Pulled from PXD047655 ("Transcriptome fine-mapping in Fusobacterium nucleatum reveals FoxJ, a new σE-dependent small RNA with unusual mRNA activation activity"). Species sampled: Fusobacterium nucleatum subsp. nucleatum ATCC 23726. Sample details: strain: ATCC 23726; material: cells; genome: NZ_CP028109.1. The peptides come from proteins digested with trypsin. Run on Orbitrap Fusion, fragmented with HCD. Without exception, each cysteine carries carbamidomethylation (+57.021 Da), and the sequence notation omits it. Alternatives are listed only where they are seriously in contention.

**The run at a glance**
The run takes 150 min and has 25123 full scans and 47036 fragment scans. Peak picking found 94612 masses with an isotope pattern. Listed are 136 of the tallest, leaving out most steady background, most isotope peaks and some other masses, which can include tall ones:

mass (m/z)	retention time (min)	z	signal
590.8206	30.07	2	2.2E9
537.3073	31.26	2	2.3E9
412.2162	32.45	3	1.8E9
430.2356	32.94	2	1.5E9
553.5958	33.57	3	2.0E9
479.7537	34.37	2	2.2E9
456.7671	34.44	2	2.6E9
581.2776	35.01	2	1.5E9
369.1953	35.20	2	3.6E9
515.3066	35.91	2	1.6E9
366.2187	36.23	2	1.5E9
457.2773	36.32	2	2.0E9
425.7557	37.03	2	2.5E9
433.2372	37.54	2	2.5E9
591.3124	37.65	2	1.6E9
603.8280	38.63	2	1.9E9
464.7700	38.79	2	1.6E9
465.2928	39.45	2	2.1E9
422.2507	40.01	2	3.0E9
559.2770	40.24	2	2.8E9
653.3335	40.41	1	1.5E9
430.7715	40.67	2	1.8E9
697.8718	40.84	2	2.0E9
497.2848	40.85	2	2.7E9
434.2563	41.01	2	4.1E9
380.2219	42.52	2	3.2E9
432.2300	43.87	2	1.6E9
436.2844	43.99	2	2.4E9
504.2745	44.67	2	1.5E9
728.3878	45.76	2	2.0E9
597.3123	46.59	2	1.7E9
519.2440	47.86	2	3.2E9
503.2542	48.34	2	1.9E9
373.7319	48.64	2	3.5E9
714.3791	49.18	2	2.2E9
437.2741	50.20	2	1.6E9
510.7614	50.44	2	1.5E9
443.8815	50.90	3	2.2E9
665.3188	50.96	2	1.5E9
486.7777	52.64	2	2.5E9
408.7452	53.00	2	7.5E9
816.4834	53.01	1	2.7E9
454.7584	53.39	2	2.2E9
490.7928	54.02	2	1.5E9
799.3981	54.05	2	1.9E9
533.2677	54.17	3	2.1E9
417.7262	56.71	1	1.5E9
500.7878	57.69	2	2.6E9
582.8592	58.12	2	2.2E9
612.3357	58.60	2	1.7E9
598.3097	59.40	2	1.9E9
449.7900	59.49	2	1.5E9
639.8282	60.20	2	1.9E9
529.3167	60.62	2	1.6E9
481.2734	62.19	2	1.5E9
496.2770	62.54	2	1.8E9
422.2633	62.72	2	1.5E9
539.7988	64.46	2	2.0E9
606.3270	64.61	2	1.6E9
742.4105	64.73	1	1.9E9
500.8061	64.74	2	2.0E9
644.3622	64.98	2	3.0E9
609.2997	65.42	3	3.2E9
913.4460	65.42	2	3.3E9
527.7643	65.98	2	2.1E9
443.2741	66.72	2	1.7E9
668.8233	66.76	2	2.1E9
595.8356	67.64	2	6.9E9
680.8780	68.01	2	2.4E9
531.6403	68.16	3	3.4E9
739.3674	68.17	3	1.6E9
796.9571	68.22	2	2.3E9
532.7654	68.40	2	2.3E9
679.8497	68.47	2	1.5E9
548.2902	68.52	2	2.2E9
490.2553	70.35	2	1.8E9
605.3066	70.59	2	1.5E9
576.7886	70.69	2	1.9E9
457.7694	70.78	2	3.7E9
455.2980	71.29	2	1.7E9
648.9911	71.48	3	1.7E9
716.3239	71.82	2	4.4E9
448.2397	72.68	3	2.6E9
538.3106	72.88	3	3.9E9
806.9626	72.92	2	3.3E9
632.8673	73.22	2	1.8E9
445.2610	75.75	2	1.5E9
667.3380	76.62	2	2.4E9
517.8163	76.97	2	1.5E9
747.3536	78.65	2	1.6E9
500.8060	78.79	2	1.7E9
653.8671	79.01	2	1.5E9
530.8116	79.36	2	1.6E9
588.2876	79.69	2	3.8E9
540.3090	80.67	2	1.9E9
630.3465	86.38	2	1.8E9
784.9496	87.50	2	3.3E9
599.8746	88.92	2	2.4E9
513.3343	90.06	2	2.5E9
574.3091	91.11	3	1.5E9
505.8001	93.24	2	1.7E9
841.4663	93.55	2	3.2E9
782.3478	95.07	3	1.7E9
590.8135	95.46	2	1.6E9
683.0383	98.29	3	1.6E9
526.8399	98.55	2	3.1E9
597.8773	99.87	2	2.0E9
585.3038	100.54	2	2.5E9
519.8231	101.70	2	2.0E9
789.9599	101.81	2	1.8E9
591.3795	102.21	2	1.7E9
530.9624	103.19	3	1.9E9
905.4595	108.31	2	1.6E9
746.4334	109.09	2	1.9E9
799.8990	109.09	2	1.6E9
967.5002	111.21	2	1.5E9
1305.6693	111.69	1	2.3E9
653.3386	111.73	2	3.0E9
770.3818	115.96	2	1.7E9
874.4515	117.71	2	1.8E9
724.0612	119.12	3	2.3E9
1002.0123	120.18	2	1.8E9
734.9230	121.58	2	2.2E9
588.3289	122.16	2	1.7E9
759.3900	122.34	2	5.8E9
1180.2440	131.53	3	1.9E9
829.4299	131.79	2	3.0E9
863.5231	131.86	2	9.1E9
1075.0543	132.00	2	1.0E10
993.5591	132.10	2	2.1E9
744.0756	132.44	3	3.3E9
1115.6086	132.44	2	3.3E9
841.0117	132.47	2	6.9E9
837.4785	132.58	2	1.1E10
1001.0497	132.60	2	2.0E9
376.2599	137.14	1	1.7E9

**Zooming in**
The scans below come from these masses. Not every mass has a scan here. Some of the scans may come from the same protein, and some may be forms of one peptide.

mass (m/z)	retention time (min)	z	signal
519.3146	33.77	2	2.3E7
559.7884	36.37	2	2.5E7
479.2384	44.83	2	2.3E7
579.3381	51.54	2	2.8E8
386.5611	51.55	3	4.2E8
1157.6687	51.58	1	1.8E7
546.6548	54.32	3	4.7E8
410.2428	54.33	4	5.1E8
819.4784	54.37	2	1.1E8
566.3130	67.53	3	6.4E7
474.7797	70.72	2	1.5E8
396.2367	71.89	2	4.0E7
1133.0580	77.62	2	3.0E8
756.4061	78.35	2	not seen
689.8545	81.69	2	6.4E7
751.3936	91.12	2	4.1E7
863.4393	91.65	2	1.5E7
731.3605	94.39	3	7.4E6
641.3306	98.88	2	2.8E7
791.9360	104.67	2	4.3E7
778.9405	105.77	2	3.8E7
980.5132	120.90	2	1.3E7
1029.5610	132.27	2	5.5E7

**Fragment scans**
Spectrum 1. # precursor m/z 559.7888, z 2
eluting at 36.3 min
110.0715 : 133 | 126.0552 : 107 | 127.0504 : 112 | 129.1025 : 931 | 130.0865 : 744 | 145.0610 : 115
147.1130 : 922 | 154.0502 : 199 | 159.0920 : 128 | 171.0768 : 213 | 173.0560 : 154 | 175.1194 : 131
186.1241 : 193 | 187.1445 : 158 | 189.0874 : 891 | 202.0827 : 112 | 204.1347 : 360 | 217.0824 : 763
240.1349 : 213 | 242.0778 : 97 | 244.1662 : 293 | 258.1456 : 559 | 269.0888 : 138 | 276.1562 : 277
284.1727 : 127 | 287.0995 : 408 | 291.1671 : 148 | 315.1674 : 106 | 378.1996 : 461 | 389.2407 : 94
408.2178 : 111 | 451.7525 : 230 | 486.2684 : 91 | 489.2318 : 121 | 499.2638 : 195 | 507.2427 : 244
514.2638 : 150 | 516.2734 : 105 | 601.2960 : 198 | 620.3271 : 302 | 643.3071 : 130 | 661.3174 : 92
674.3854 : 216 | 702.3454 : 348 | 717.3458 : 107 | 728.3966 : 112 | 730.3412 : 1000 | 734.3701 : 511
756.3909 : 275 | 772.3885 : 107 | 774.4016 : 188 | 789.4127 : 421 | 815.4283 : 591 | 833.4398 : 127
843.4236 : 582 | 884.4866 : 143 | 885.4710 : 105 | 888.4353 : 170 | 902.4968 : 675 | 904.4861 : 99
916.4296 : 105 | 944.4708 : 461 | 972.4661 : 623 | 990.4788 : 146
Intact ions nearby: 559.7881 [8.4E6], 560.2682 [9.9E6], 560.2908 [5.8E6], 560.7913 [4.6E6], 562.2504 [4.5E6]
Marked peaks: y1 at 147.11, y2 at 276.16, y3 at 389.24, y5 at 674.39, y6 at 789.41, y7 at 902.50, y7++ at 451.75, y8++ at 516.27, b2 at 217.08, b5 at 601.30, b6 at 730.34, b7 at 843.42, b8 at 972.47, y1-H2O at 129.10, y1-NH3 at 130.09, y2-H2O at 258.15, y6-NH3 at 772.39, y7-H2O at 884.49, y7-NH3 at 885.47, a2 at 189.09, a6 at 702.35, a7 at 815.43, a8 at 944.47, int EIDR at 514.26
What it could be:
#1 SEIDREIEK (confidence 99%)

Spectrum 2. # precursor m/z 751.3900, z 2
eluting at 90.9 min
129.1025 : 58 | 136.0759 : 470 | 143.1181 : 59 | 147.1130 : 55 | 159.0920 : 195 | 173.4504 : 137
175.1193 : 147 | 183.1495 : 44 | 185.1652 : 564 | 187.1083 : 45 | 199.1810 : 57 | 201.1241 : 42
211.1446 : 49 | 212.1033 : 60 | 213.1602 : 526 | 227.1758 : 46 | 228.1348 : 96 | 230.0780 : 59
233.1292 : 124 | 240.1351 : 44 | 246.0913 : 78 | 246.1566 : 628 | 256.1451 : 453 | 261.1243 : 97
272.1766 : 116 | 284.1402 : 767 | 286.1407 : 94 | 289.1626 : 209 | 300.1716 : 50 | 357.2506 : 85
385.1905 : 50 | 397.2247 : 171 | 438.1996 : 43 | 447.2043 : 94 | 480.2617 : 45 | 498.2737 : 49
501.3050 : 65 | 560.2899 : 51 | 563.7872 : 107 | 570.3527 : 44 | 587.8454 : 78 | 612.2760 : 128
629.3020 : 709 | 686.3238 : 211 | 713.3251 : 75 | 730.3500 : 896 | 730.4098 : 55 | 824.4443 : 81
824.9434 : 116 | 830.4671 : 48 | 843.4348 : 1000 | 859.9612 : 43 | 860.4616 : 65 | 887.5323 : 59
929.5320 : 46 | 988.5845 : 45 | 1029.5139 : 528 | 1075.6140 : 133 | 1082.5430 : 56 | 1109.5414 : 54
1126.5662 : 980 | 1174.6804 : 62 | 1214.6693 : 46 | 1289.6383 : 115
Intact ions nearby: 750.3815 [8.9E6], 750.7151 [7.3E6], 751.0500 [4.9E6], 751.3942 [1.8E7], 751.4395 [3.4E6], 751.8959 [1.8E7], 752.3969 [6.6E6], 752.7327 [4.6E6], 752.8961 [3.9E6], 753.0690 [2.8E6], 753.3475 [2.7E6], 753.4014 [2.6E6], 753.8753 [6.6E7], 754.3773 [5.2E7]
Marked peaks: y1 at 175.12, y2 at 289.16, y5 at 629.30, y6 at 730.35, y7 at 843.43, y8 at 1029.51, y9 at 1126.57, y9++ at 563.79, y10 at 1289.64, b2 at 213.16, y5-NH3 at 612.28, y6-NH3 at 713.33, y9-NH3 at 1109.54, a2 at 185.17, int PN at 212.10, int YP-CO at 233.13, int PW-CO at 256.15, int YP at 261.12, int WI-CO at 272.18, int PW at 284.14, int WI at 300.17, int PWI at 397.22, int YPW at 447.20, int PWIT at 498.27, int YPWI at 560.29, Imm-Y at 136.08, Imm-W at 159.09
What it could be:
#1 IVYPWITPNENR (confidence 90%)

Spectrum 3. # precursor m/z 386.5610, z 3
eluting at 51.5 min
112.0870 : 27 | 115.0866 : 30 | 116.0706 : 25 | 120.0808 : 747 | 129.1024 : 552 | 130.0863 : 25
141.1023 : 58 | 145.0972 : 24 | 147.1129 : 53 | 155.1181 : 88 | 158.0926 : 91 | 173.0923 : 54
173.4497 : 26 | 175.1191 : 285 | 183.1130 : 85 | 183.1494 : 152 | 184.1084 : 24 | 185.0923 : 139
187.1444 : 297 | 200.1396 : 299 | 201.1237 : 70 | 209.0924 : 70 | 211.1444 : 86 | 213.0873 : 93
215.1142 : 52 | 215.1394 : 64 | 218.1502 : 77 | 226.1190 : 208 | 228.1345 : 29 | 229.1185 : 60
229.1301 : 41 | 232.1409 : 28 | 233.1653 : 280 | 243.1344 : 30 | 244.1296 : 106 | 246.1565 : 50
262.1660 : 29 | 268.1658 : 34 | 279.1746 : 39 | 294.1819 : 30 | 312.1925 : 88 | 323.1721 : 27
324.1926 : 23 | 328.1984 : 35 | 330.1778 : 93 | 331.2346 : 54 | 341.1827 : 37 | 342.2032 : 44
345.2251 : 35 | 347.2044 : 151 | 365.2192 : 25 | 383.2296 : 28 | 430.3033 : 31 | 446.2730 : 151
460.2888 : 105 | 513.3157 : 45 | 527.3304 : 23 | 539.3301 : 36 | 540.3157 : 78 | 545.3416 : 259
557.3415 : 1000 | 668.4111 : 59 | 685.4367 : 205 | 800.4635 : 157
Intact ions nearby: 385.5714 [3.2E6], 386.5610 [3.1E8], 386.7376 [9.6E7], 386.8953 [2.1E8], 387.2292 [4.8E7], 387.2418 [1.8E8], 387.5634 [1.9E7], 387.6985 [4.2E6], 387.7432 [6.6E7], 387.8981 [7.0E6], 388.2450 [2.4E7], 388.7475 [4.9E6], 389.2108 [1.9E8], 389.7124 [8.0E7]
Marked peaks: y1 at 175.12, y2 at 246.16, y3 at 347.20, y4 at 460.29, y5 at 557.34, y5++ at 279.17, y6 at 685.44, y7 at 800.46, y1-NH3 at 158.09, y2-NH3 at 229.13, y3-NH3 at 330.18, y5-H2O at 539.33, y5-NH3 at 540.32, y6-NH3 at 668.41, b6-NH3++ at 341.18, a2 at 233.17, int TA-CO at 145.10, int TA at 173.09, int PI-CO at 183.15, int PD-CO at 185.09, int IT-CO at 187.14, int PI at 211.14, int PD at 213.09, int IT at 215.14, int DK at 244.13, int PIT-H2O at 294.18, int PIT at 312.19, int PITA at 383.23, Imm-R-NH3 at 112.09, Imm-F at 120.08
What it could be:
#1 IFPDKPITAR (confidence 99%)

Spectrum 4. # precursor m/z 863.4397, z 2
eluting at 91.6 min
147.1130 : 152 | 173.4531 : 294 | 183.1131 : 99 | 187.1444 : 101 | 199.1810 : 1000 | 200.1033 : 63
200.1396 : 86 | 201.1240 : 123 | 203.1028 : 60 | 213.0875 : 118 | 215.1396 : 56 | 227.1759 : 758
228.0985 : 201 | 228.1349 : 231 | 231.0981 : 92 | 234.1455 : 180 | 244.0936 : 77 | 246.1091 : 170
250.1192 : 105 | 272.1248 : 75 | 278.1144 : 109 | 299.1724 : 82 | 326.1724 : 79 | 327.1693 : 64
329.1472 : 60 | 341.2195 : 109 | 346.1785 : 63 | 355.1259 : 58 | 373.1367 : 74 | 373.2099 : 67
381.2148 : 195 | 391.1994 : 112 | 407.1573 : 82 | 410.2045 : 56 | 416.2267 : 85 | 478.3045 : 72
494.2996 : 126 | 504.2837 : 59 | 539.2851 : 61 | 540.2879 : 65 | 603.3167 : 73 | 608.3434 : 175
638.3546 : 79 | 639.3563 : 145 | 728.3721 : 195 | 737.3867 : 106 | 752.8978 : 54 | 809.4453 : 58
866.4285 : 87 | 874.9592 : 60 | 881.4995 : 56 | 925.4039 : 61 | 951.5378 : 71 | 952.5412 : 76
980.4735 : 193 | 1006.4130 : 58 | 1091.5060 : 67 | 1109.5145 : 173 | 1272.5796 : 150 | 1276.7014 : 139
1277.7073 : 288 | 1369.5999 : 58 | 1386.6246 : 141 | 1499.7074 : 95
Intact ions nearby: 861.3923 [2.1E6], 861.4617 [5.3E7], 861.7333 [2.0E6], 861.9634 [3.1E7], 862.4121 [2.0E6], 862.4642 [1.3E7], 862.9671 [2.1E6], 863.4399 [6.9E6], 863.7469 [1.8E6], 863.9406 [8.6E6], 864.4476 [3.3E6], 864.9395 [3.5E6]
Marked peaks: y1 at 147.11, y2 at 234.15, y3 at 381.21, y4 at 494.30, y5 at 608.34, y6 at 737.39, y7 at 866.43, y8 at 980.47, y9 at 1109.51, y10 at 1272.58, y11 at 1386.62, y12 at 1499.71, b2 at 227.18, y9-H2O at 1091.51, y11-NH3 at 1369.60, a2 at 199.18, int IN-CO at 200.14, int IN at 228.13, int EN at 244.09, int NY-CO at 250.12, int NY at 278.11, int IIN at 341.22, int ENE-H2O at 355.13, int ENE at 373.14, int INY at 391.20, int NYE at 407.16, int IINY at 504.28
What it could be:
#1 IIINYENEENLFSK (confidence 99%)

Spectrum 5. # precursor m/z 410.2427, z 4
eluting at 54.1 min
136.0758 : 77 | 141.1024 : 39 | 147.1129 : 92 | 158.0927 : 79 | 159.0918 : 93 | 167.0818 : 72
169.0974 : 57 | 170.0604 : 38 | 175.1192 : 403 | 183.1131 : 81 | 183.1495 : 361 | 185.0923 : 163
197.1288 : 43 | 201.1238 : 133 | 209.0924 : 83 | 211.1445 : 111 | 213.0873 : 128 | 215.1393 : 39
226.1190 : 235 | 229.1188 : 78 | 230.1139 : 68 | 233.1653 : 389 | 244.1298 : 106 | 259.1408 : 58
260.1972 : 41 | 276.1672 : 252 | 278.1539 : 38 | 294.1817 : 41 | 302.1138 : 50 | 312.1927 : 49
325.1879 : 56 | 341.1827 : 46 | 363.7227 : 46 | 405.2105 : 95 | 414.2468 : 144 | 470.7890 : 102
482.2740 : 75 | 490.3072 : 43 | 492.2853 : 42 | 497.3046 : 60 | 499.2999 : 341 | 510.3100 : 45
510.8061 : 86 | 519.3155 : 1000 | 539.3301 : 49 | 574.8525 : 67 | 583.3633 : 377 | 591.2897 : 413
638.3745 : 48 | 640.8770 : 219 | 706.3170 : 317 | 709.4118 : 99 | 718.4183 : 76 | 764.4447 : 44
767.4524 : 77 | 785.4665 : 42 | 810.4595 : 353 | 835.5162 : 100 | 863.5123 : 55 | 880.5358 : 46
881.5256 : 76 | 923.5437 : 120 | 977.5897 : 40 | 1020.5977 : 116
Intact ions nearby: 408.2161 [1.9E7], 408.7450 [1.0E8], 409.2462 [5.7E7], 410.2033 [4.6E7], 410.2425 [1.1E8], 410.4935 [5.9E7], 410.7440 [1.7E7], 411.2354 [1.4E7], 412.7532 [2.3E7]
Marked peaks: y1 at 175.12, y5 at 499.30, y7++ at 363.72, y8++ at 414.25, y9++ at 470.79, y10++ at 519.32, y11++ at 583.36, y12++ at 640.88, b9++ at 492.29, y1-NH3 at 158.09, y5-NH3 at 482.27, y6-NH3 at 638.37, y7-NH3 at 709.41, y8-NH3 at 810.46, y9-NH3 at 923.54, y10-NH3 at 1020.60, y10-H2O++ at 510.31, y10-NH3++ at 510.81, y11-NH3++ at 574.85, b6-NH3++ at 341.18, a2 at 233.17, int PA-CO at 141.10, int PA at 169.10, int PI-CO at 183.15, int PD-CO at 185.09, int IT-H2O at 197.13, int PI at 211.14, int PD at 213.09, int IT at 215.14, int PAG at 226.12, int DK at 244.13, int PIT-H2O at 294.18, int PIT at 312.19, int PAGV at 325.19, int PITAR at 539.33
What it could be:
#1 IFPDKPITARPAGVR (confidence 99%)

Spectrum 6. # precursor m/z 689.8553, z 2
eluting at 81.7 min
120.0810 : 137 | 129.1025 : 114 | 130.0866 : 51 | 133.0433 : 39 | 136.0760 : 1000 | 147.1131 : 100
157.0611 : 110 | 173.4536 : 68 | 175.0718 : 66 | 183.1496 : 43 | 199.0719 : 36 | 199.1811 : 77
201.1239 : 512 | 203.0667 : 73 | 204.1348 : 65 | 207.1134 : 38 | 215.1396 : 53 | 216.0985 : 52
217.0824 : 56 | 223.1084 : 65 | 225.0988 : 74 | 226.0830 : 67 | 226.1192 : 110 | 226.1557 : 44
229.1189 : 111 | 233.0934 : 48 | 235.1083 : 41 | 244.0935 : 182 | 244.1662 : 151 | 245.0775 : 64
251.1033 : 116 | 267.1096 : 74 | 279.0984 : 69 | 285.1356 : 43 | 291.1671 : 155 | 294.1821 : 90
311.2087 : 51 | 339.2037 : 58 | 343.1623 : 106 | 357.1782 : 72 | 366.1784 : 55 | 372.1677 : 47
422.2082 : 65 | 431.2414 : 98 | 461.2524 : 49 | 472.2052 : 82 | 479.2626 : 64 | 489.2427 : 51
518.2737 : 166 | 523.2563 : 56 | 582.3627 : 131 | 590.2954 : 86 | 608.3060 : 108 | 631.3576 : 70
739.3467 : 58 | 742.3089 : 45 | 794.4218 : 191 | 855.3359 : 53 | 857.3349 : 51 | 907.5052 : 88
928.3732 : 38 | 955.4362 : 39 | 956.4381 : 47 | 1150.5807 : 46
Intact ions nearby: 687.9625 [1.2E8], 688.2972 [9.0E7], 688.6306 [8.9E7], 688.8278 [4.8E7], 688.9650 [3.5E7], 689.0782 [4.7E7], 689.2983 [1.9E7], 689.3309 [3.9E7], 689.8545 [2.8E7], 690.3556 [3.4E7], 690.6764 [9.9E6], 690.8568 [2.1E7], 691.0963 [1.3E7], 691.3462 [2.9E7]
Marked peaks: y1 at 147.11, y2 at 294.18, y3 at 431.24, y4 at 518.27, y5 at 631.36, y6 at 794.42, y7 at 907.51, b2 at 229.12, b3 at 343.16, b4 at 472.21, y1-H2O at 129.10, y1-NH3 at 130.09, a2 at 201.12, int NE-CO at 216.10, int SH at 225.10, int NE-H2O at 226.08, int NE at 244.09, int HF at 285.14, int INE at 357.18, int SHF at 372.17, Imm-F at 120.08, Imm-Y at 136.08
What it could be:
#1 DINEIYISHFK (confidence 99%)

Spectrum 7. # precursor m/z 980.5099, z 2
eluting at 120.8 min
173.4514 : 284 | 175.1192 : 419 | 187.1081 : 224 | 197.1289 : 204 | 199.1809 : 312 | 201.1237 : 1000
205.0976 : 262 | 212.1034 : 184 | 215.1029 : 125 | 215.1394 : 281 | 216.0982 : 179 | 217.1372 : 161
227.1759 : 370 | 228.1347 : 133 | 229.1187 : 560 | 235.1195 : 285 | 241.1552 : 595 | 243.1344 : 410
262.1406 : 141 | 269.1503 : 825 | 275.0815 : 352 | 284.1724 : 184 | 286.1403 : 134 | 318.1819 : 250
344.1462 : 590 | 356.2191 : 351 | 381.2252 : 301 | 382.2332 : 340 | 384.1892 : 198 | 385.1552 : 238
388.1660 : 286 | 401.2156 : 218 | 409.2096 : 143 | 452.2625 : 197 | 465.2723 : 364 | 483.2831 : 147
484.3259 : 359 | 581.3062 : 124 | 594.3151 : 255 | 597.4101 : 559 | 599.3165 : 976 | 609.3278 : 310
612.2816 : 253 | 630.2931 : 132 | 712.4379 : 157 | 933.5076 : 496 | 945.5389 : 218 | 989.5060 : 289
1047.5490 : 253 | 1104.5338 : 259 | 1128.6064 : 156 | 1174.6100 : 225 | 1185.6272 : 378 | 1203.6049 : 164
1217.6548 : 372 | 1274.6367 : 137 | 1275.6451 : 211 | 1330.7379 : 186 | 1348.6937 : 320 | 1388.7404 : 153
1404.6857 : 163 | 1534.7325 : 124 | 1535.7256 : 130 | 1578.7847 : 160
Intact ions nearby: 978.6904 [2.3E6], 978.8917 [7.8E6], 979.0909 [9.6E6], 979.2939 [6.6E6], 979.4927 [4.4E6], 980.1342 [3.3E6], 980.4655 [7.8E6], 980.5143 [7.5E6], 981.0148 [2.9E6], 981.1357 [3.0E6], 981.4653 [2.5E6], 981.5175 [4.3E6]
Marked peaks: y2 at 262.14, y3 at 409.21, y5 at 609.33, y8 at 933.51, y9 at 1047.55, y11 at 1217.65, y12 at 1330.74, b2 at 243.13, b5 at 630.29, b3-H2O at 385.16, b5-H2O at 612.28, a2 at 215.14
What it could be:
#1 ELCNLLGINPNLSLFDK (confidence 90%)

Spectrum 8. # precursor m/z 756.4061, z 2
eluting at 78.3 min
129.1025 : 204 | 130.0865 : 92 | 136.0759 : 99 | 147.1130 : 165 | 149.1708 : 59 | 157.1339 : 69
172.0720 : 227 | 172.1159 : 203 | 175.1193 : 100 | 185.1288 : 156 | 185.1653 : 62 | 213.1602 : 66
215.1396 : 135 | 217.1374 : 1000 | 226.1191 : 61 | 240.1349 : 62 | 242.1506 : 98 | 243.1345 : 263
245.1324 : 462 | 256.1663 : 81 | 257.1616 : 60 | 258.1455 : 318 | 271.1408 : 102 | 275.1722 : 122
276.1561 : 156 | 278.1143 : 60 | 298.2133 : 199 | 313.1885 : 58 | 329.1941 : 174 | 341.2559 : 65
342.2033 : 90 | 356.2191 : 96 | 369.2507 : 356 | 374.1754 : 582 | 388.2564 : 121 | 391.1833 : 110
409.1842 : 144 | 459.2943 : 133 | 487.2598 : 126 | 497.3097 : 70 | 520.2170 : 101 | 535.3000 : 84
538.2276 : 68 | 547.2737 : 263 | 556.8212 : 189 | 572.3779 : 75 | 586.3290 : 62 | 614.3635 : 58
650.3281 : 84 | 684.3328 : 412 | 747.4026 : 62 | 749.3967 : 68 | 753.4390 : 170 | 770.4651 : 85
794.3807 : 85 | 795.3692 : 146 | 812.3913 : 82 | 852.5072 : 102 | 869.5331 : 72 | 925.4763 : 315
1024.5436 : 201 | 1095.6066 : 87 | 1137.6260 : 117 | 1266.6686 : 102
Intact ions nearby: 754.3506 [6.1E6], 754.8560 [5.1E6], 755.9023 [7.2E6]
Marked peaks: y1 at 175.12, y3 at 329.19, y7 at 770.47, y8 at 869.53, y10++ at 556.82, b2 at 172.07, b3 at 271.14, y7-NH3 at 753.44, y8-NH3 at 852.51, y10-NH3 at 1095.61, precursor-H2O++ at 747.40
What it could be:
#1 GNVEGWVSVVRPGR (confidence 90%)
Looks chimeric with: MLELVLQHGVDEK [z=2] - y1 at 147.11, b2 at 245.13, y2 at 276.16, b3 at 374.18, y3 at 391.18, b4 at 487.26, y5 at 547.27, b5 at 586.33, y6 at 684.33, y7 at 812.39, y8 at 925.48, y9 at 1024.54, y10 at 1137.63, y11 at 1266.67

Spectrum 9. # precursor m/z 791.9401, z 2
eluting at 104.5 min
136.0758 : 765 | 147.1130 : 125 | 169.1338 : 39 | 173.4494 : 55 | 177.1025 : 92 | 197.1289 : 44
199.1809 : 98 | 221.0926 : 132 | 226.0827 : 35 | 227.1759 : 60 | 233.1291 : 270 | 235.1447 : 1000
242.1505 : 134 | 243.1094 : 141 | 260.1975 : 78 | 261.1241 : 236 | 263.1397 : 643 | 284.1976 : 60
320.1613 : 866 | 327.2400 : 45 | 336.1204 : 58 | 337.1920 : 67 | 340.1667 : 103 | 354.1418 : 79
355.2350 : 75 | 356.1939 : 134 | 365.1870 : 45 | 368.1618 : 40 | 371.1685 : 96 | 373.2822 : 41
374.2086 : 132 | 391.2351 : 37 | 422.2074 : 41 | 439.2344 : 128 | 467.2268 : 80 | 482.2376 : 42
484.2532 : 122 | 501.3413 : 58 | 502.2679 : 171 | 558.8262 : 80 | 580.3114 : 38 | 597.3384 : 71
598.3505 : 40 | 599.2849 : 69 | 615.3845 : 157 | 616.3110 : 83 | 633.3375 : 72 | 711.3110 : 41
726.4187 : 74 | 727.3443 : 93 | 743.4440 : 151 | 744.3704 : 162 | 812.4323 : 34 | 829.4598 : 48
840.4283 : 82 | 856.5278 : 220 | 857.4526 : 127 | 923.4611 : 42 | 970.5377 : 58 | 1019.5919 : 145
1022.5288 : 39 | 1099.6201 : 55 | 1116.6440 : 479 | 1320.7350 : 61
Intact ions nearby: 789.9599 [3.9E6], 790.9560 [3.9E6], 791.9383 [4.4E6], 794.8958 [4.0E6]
Marked peaks: y1 at 147.11, y2 at 260.20, y3 at 373.28, y4 at 501.34, y5 at 615.38, y6 at 743.44, y7 at 856.53, y8 at 1019.59, y9 at 1116.64, y9++ at 558.83, y11 at 1320.74, b2 at 263.14, b3 at 320.16, b4 at 467.23, b6 at 727.34, b7 at 840.43, y6-NH3 at 726.42, y9-NH3 at 1099.62, a2 at 235.14, a4 at 439.23, a7 at 812.43, int LI-CO at 199.18, int YG at 221.09, int LI at 227.18, int PY-CO at 233.13, int LQ at 242.15, int QN at 243.11, int PY at 261.12, int QLI at 355.24, int LQN at 356.19, int YGF at 368.16, int QNQ at 371.17, int PYL at 374.21, int LQNQ at 484.25, int PYLQ at 502.27, int PYLQN at 616.31, int PYLQNQ at 744.37, Imm-Y at 136.08
What it could be:
#1 VYGFPYLQNQLIK (confidence 90%)

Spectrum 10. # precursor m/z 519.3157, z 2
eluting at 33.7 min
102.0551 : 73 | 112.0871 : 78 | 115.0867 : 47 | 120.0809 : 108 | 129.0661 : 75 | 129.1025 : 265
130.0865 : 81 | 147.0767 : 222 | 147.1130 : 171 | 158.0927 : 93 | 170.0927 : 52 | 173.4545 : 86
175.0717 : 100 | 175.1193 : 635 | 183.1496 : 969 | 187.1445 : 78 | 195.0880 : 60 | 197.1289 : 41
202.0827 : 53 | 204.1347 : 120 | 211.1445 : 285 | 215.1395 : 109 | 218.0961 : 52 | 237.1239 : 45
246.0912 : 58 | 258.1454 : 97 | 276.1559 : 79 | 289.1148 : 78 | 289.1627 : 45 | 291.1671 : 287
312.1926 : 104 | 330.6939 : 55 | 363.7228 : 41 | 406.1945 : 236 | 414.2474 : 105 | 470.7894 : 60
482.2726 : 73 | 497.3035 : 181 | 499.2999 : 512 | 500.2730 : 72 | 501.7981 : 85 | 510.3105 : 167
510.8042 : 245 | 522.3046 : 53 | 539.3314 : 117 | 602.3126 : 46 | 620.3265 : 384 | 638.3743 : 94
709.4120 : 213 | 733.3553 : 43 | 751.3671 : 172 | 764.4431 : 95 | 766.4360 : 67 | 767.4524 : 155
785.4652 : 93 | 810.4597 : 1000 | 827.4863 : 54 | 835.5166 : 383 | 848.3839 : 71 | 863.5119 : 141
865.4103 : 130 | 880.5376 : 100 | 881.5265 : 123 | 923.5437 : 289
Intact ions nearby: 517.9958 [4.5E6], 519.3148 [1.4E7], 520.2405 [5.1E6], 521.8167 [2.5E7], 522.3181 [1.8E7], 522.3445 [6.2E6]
Against scan 5, the neutral mass is about 600.32 Da lighter. Shared peaks include that scan's y1, y5, y7++, y8++ and y9++.
Marked peaks: y1 at 175.12, y5 at 499.30, y7++ at 363.72, y8 at 827.49, y8++ at 414.25, y9++ at 470.79, b2 at 211.14, b3 at 312.19, b5 at 539.33, b8 at 764.44, b9 at 863.51, y1-NH3 at 158.09, y5-NH3 at 482.27, y6-NH3 at 638.37, y7-NH3 at 709.41, y8-NH3 at 810.46, y9-NH3 at 923.54, b5-NH3 at 522.30, a2 at 183.15, a9 at 835.52, precursor-H2O++ at 510.31, precursor-NH3++ at 510.80, int AG at 129.07, int IT-CO at 187.14, int IT-H2O at 197.13, int IT at 215.14, Imm-R-NH3 at 112.09
What it could be:
#1 PITARPAGVR (confidence 99%)

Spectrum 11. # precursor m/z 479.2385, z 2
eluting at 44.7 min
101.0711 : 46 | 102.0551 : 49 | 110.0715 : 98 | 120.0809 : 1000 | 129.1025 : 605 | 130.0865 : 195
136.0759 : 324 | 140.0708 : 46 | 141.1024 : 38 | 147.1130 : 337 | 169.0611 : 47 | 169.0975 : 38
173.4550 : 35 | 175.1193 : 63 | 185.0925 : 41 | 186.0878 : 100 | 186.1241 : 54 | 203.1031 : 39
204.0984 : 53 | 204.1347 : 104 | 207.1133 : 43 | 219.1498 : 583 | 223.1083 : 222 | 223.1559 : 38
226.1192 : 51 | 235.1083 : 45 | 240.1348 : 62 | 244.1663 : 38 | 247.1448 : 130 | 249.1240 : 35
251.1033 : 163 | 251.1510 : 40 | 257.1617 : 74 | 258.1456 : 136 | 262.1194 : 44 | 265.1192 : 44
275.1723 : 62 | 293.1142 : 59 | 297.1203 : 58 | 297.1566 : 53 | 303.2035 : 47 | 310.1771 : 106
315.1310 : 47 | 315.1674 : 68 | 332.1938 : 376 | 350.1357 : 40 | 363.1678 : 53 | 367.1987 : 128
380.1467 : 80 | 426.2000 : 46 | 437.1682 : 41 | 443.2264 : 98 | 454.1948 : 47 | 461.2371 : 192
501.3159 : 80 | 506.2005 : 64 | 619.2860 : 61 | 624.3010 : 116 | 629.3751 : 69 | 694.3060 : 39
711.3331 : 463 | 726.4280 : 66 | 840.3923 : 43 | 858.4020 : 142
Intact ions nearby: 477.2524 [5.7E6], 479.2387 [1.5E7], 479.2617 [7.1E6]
Marked peaks: y1 at 147.11, y2 at 275.17, y3 at 332.19, y4 at 461.24, y5 at 624.30, y6 at 711.33, y7 at 858.40, b2 at 247.14, y1-H2O at 129.10, y1-NH3 at 130.09, y2-H2O at 257.16, y2-NH3 at 258.15, y3-NH3 at 315.17, y4-H2O at 443.23, y6-NH3 at 694.31, y7-H2O at 840.39, a2 at 219.15, int GQ at 186.09, int FS-CO at 207.11, int SY-CO at 223.11, int FS at 235.11, int SY at 251.10, int YE-CO at 265.12, int YE at 293.11, int EGQ-H2O at 297.12, int EGQ at 315.13, int YEG at 350.14, int SYE at 380.15, int SYEG at 437.17, Imm-Q at 101.07, Imm-E at 102.06, Imm-F at 120.08, Imm-Y at 136.08
What it could be:
#1 VFSYEGQK (confidence 99%)

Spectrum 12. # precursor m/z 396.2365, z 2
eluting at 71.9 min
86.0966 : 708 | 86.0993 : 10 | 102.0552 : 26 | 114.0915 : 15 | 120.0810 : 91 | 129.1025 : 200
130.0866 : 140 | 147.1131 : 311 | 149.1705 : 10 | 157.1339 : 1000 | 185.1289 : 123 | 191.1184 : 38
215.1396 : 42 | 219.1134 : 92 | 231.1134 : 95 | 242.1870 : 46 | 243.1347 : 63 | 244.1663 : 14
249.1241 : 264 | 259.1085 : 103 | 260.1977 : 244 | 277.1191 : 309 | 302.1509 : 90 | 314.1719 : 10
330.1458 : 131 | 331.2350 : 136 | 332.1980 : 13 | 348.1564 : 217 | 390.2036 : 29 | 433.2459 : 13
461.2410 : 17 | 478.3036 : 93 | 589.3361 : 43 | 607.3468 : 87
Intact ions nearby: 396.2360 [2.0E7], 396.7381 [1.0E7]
Marked peaks: y1 at 147.11, y2 at 260.20, y3 at 331.24, y4 at 478.30, y5 at 607.35, b2 at 185.13, b3 at 314.17, b4 at 461.24, y1-H2O at 129.10, y1-NH3 at 130.09, y2-H2O at 242.19, y5-H2O at 589.34, a2 at 157.13, a4 at 433.25, int FA-CO at 191.12, int IE-CO at 215.14, int FA at 219.11, int IE at 243.13, int EF-CO at 249.12, int EF-H2O at 259.11, int EF at 277.12, int EFA-H2O at 330.15, int FAL at 332.20, int EFA at 348.16, int IEF at 390.20, Imm-L/I at 86.10, Imm-E at 102.06, Imm-F at 120.08
What it could be:
#1 AIEFALK (confidence 99%)

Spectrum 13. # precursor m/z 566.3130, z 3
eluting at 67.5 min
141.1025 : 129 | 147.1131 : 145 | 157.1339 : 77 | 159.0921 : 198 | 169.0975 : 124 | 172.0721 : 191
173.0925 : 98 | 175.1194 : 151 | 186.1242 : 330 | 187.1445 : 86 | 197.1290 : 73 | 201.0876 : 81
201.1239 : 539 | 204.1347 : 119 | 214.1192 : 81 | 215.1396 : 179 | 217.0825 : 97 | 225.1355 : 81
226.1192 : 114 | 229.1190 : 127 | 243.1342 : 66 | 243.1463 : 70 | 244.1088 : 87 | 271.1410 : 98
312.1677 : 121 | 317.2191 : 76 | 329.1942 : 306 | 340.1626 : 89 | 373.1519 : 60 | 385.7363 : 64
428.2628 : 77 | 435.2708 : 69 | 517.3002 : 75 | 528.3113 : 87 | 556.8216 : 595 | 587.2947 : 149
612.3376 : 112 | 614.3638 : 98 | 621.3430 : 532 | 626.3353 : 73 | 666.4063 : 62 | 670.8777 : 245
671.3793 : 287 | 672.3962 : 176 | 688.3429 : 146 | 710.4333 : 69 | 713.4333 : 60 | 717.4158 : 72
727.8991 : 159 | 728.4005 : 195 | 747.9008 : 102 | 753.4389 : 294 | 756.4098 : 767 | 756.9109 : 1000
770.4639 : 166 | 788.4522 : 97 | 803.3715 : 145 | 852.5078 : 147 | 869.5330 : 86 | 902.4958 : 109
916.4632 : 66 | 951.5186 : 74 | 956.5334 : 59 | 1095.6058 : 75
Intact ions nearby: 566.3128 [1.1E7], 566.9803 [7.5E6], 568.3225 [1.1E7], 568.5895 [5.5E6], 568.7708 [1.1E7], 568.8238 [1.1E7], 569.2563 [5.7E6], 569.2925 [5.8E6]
Relative to scan 8, this peptide measures about 185.12 Da heavier. Recurring here: that scan's y1, y3, y7, y8 and y10++.
Marked peaks: y1 at 175.12, y3 at 329.19, y7 at 770.46, y7++ at 385.74, y8 at 869.53, y8++ at 435.27, y9++ at 528.31, y10++ at 556.82, y11++ at 621.34, y12++ at 670.88, y13++ at 727.90, y14++ at 756.41, b2 at 186.12, b3 at 243.15, y3-NH3 at 312.17, y6-NH3 at 666.41, y7-NH3 at 753.44, y8-NH3 at 852.51, y10-NH3 at 1095.61, y11-H2O++ at 612.34, y14-NH3++ at 747.90, b2-NH3 at 169.10, b3-H2O at 225.14, b3-NH3 at 226.12, b4-NH3 at 340.16, int GN at 172.07, int VE-CO at 201.12, int NV at 214.12, int VE at 229.12, int GW at 244.11, int GNV at 271.14, int EGW at 373.15, Imm-W at 159.09, y12++ 13C at 671.38, y13++ 13C at 728.40, y14++ 13C at 756.91
What it could be:
#1 GKGNVEGWVSVVRPGR (confidence 99%)

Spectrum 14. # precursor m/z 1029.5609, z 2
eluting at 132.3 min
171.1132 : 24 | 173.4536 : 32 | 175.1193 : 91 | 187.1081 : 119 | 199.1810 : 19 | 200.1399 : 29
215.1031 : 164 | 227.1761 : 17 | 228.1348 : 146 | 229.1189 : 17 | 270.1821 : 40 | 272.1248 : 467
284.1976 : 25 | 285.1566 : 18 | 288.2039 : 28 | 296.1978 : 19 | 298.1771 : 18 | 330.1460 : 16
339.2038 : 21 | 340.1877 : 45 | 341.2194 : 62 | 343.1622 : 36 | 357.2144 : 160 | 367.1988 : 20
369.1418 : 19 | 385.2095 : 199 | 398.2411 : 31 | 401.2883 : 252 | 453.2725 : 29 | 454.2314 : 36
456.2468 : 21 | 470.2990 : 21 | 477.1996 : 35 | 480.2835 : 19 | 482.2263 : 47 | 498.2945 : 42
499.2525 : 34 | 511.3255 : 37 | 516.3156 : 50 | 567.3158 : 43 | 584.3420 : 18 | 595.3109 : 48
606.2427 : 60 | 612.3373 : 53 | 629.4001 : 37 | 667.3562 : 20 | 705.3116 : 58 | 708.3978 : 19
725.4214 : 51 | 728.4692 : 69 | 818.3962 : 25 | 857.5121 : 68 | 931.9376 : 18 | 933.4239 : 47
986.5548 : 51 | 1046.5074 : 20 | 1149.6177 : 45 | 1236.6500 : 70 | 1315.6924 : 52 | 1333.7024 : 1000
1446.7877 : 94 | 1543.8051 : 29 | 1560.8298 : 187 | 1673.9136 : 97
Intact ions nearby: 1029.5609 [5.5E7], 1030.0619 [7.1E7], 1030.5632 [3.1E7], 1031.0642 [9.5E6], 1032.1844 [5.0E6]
Marked peaks: y1 at 175.12, y2 at 288.20, y3 at 401.29, y4 at 516.32, y5 at 629.40, y6 at 728.47, y7 at 857.51, y8 at 986.55, y9 at 1149.62, y10 at 1236.65, y11 at 1333.70, y11++ at 667.36, y12 at 1446.79, y13 at 1560.83, y14 at 1673.91, b2 at 215.10, b3 at 272.12, b4 at 385.21, b5 at 498.29, b6 at 612.34, b7 at 725.42, y11-H2O at 1315.69, y13-NH3 at 1543.81, b4-H2O at 367.20, b5-H2O at 480.28, b6-NH3 at 595.31, b7-NH3 at 708.40, a2 at 187.11, a4 at 357.21, a5 at 470.30, a6 at 584.34, int GI at 171.11, int II-CO at 199.18, int IN-CO at 200.14, int II at 227.18, int IN at 228.13, int EV at 229.12, int VGI at 270.18, int GII at 284.20, int LPS at 298.18, int IIN at 341.22, int GIIN at 398.24, int PSYE at 477.20, int PSYEE at 606.24, int PSYEEV at 705.31
What it could be:
#1 DVGIINLPSYEEVIDLIR (confidence 99%)

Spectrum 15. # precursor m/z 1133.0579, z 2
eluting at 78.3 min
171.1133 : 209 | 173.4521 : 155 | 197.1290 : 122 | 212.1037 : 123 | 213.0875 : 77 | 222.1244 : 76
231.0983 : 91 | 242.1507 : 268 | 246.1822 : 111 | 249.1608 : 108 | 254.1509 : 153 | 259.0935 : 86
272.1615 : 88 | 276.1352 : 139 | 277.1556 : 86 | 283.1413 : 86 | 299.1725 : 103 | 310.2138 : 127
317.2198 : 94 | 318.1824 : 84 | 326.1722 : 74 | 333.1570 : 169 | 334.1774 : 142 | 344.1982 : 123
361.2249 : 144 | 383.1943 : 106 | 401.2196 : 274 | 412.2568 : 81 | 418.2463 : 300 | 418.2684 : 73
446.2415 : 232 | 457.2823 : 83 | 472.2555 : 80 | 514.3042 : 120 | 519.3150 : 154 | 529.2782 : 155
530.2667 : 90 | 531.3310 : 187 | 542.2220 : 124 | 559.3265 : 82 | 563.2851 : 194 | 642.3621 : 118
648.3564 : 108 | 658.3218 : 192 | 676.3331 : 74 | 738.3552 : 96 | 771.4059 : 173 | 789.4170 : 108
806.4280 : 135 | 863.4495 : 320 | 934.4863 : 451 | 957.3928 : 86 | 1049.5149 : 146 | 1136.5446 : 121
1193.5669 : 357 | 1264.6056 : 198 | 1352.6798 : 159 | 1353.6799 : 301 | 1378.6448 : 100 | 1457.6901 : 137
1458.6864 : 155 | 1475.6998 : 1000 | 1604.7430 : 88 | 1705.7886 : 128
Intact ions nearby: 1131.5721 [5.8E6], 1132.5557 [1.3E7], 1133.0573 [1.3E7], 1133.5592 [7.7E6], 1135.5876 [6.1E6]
Marked peaks: none
What it could be: not identified
Several fragments fit a peptide of similar m/z: LGAFGLTEPNAGSDAGGTETTAVK [z=2] - b2 at 171.11, b3 at 242.15, y2 at 246.18, y3 at 317.22, y4 at 418.27, b5 at 446.24, y5 at 519.32, b6 at 559.33, y6 at 648.36, b8 at 789.42, y8 at 806.43, y9 at 863.45, y10 at 934.49, y11 at 1049.51, y12 at 1136.54, y13 at 1193.57, y14 at 1264.61, y15 at 1378.64, b16 at 1458.69, y16 at 1475.70, y17 at 1604.74, y18 at 1705.79

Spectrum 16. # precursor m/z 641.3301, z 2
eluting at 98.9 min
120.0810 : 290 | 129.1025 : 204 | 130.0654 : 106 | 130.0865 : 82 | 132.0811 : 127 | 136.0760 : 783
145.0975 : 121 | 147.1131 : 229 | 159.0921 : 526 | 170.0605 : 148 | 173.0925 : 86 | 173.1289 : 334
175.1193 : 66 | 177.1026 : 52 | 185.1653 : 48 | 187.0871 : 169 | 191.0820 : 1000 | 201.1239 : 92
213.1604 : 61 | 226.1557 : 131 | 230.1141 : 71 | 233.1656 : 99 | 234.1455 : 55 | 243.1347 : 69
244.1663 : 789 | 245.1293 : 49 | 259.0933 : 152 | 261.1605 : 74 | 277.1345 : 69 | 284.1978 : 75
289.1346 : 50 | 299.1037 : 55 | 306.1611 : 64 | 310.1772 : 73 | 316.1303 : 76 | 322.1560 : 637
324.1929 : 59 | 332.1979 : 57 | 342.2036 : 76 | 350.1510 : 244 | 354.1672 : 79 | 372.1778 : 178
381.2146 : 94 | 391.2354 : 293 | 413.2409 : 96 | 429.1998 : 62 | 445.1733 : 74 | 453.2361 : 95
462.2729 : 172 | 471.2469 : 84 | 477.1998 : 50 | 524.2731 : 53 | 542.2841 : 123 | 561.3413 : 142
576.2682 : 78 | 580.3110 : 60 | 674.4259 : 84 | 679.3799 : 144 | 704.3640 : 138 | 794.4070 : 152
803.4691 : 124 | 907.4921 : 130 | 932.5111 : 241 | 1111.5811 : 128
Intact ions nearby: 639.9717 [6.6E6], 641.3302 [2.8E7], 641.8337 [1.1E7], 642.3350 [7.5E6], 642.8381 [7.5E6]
Marked peaks: y1 at 147.11, y2 at 244.17, y3 at 391.24, y4 at 462.27, y5 at 561.34, y6 at 674.43, y7 at 803.47, y8 at 932.51, b2 at 350.15, y1-H2O at 129.10, y1-NH3 at 130.09, y2-H2O at 226.16, a2 at 322.16, int IV-CO at 185.17, int IV at 213.16, int EI at 243.13, int FP at 245.13, int EE at 259.09, int IVA at 284.20, int WE at 316.13, int EIV-H2O at 324.19, int EIV at 342.20, int EEI-H2O at 354.17, int EEI at 372.18, int EIVA at 413.24, int WEE at 445.17, int EEIV at 471.25, Imm-F at 120.08, Imm-Y at 136.08, Imm-W at 159.09
What it could be:
#1 YWEEIVAFPK (confidence 99%)

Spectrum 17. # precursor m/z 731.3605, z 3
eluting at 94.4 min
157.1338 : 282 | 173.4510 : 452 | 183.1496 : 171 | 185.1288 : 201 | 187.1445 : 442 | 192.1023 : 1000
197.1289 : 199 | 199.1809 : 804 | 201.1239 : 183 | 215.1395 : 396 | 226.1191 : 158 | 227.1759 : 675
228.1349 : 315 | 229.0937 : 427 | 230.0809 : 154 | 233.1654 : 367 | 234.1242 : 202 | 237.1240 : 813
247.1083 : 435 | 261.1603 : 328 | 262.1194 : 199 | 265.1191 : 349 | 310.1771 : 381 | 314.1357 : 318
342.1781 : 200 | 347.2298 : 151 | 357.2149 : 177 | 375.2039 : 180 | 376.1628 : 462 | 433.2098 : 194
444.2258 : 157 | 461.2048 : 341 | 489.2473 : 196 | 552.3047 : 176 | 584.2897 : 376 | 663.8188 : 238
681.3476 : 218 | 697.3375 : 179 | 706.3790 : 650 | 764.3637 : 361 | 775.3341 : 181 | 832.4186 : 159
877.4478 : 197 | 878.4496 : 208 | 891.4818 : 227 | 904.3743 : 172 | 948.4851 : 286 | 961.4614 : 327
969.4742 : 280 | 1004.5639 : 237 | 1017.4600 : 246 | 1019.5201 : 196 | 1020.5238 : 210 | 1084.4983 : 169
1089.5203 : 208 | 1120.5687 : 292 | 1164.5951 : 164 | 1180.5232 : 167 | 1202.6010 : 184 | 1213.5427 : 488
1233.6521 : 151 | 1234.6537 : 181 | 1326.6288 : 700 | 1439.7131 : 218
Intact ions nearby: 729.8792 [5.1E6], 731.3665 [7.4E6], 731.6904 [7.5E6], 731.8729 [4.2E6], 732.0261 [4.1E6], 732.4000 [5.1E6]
Marked peaks: y2 at 310.18, y4 at 552.30, y5 at 681.35, y7 at 969.47, y8 at 1084.50, y9 at 1213.54, y10 at 1326.63, y10++ at 663.82, y11 at 1439.71, b2 at 265.12, b2-H2O at 247.11, a2 at 237.12, int LNN at 342.18, int NFI at 375.20, int NNF at 376.16, int LNNF at 489.25
What it could be:
#1 YTLNNFILEDCKEELYK (confidence 99%)
Looks chimeric with: FLLQEEVNDLSR [z=2] - b2 at 261.16, y7 at 832.42, y8 at 961.46, y9 at 1089.52, y10 at 1202.60

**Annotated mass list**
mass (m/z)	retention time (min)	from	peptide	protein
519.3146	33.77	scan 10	PITARPAGVR	rplP
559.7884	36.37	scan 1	SEIDREIEK	Capsule polysaccharide biosynthesis protein (D5RFG4)
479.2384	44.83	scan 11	VFSYEGQK	Capsule polysaccharide biosynthesis protein (D5RFG4)
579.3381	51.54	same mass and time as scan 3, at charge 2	IFPDKPITAR	rplP
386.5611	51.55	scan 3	IFPDKPITAR	rplP
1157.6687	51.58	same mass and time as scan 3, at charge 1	IFPDKPITAR	rplP
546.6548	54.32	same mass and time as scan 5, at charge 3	IFPDKPITARPAGVR	rplP
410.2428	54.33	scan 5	IFPDKPITARPAGVR	rplP
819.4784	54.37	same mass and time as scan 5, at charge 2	IFPDKPITARPAGVR	rplP
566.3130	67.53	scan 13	GKGNVEGWVSVVRPGR	rplP
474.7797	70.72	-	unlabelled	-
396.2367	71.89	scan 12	AIEFALK	Capsule polysaccharide biosynthesis protein (D5RFG4)
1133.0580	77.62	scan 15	unlabelled	-
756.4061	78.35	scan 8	GNVEGWVSVVRPGR	rplP
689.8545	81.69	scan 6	DINEIYISHFK	Capsule polysaccharide biosynthesis protein (D5RFG4)
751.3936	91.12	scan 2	IVYPWITPNENR	Capsule polysaccharide biosynthesis protein (D5RFG4)
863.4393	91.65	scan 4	IIINYENEENLFSK	Capsule polysaccharide biosynthesis protein (D5RFG4)
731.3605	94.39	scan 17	YTLNNFILEDCKEELYK	Capsule polysaccharide biosynthesis protein (D5RFG4)
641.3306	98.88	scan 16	YWEEIVAFPK	Capsule polysaccharide biosynthesis protein (D5RFG4)
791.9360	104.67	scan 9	VYGFPYLQNQLIK	Capsule polysaccharide biosynthesis protein (D5RFG4)
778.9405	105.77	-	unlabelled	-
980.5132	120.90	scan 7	ELCNLLGINPNLSLFDK	Capsule polysaccharide biosynthesis protein (D5RFG4)
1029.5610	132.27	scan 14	DVGIINLPSYEEVIDLIR	Capsule polysaccharide biosynthesis protein (D5RFG4)

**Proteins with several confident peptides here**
- Scans 1, 2, 4, 6, 7, 9, 11, 12, 14, 16 and 17: 11 peptides of Capsule polysaccharide biosynthesis protein (HMPREF0397_1949, D5RFG4). These scans cover residues 16-29, 97-104, 125-136, 182-207, 285-294, 300-312, 339-345, 374-390, 415-432 and 443-453 of its 470 residues.
- Scans 3, 5, 8, 10 and 13: 5 peptides of Large ribosomal subunit protein uL16 (rplP, Q8RIG2). These scans cover residues 68-82 and 86-101 of its 143 residues.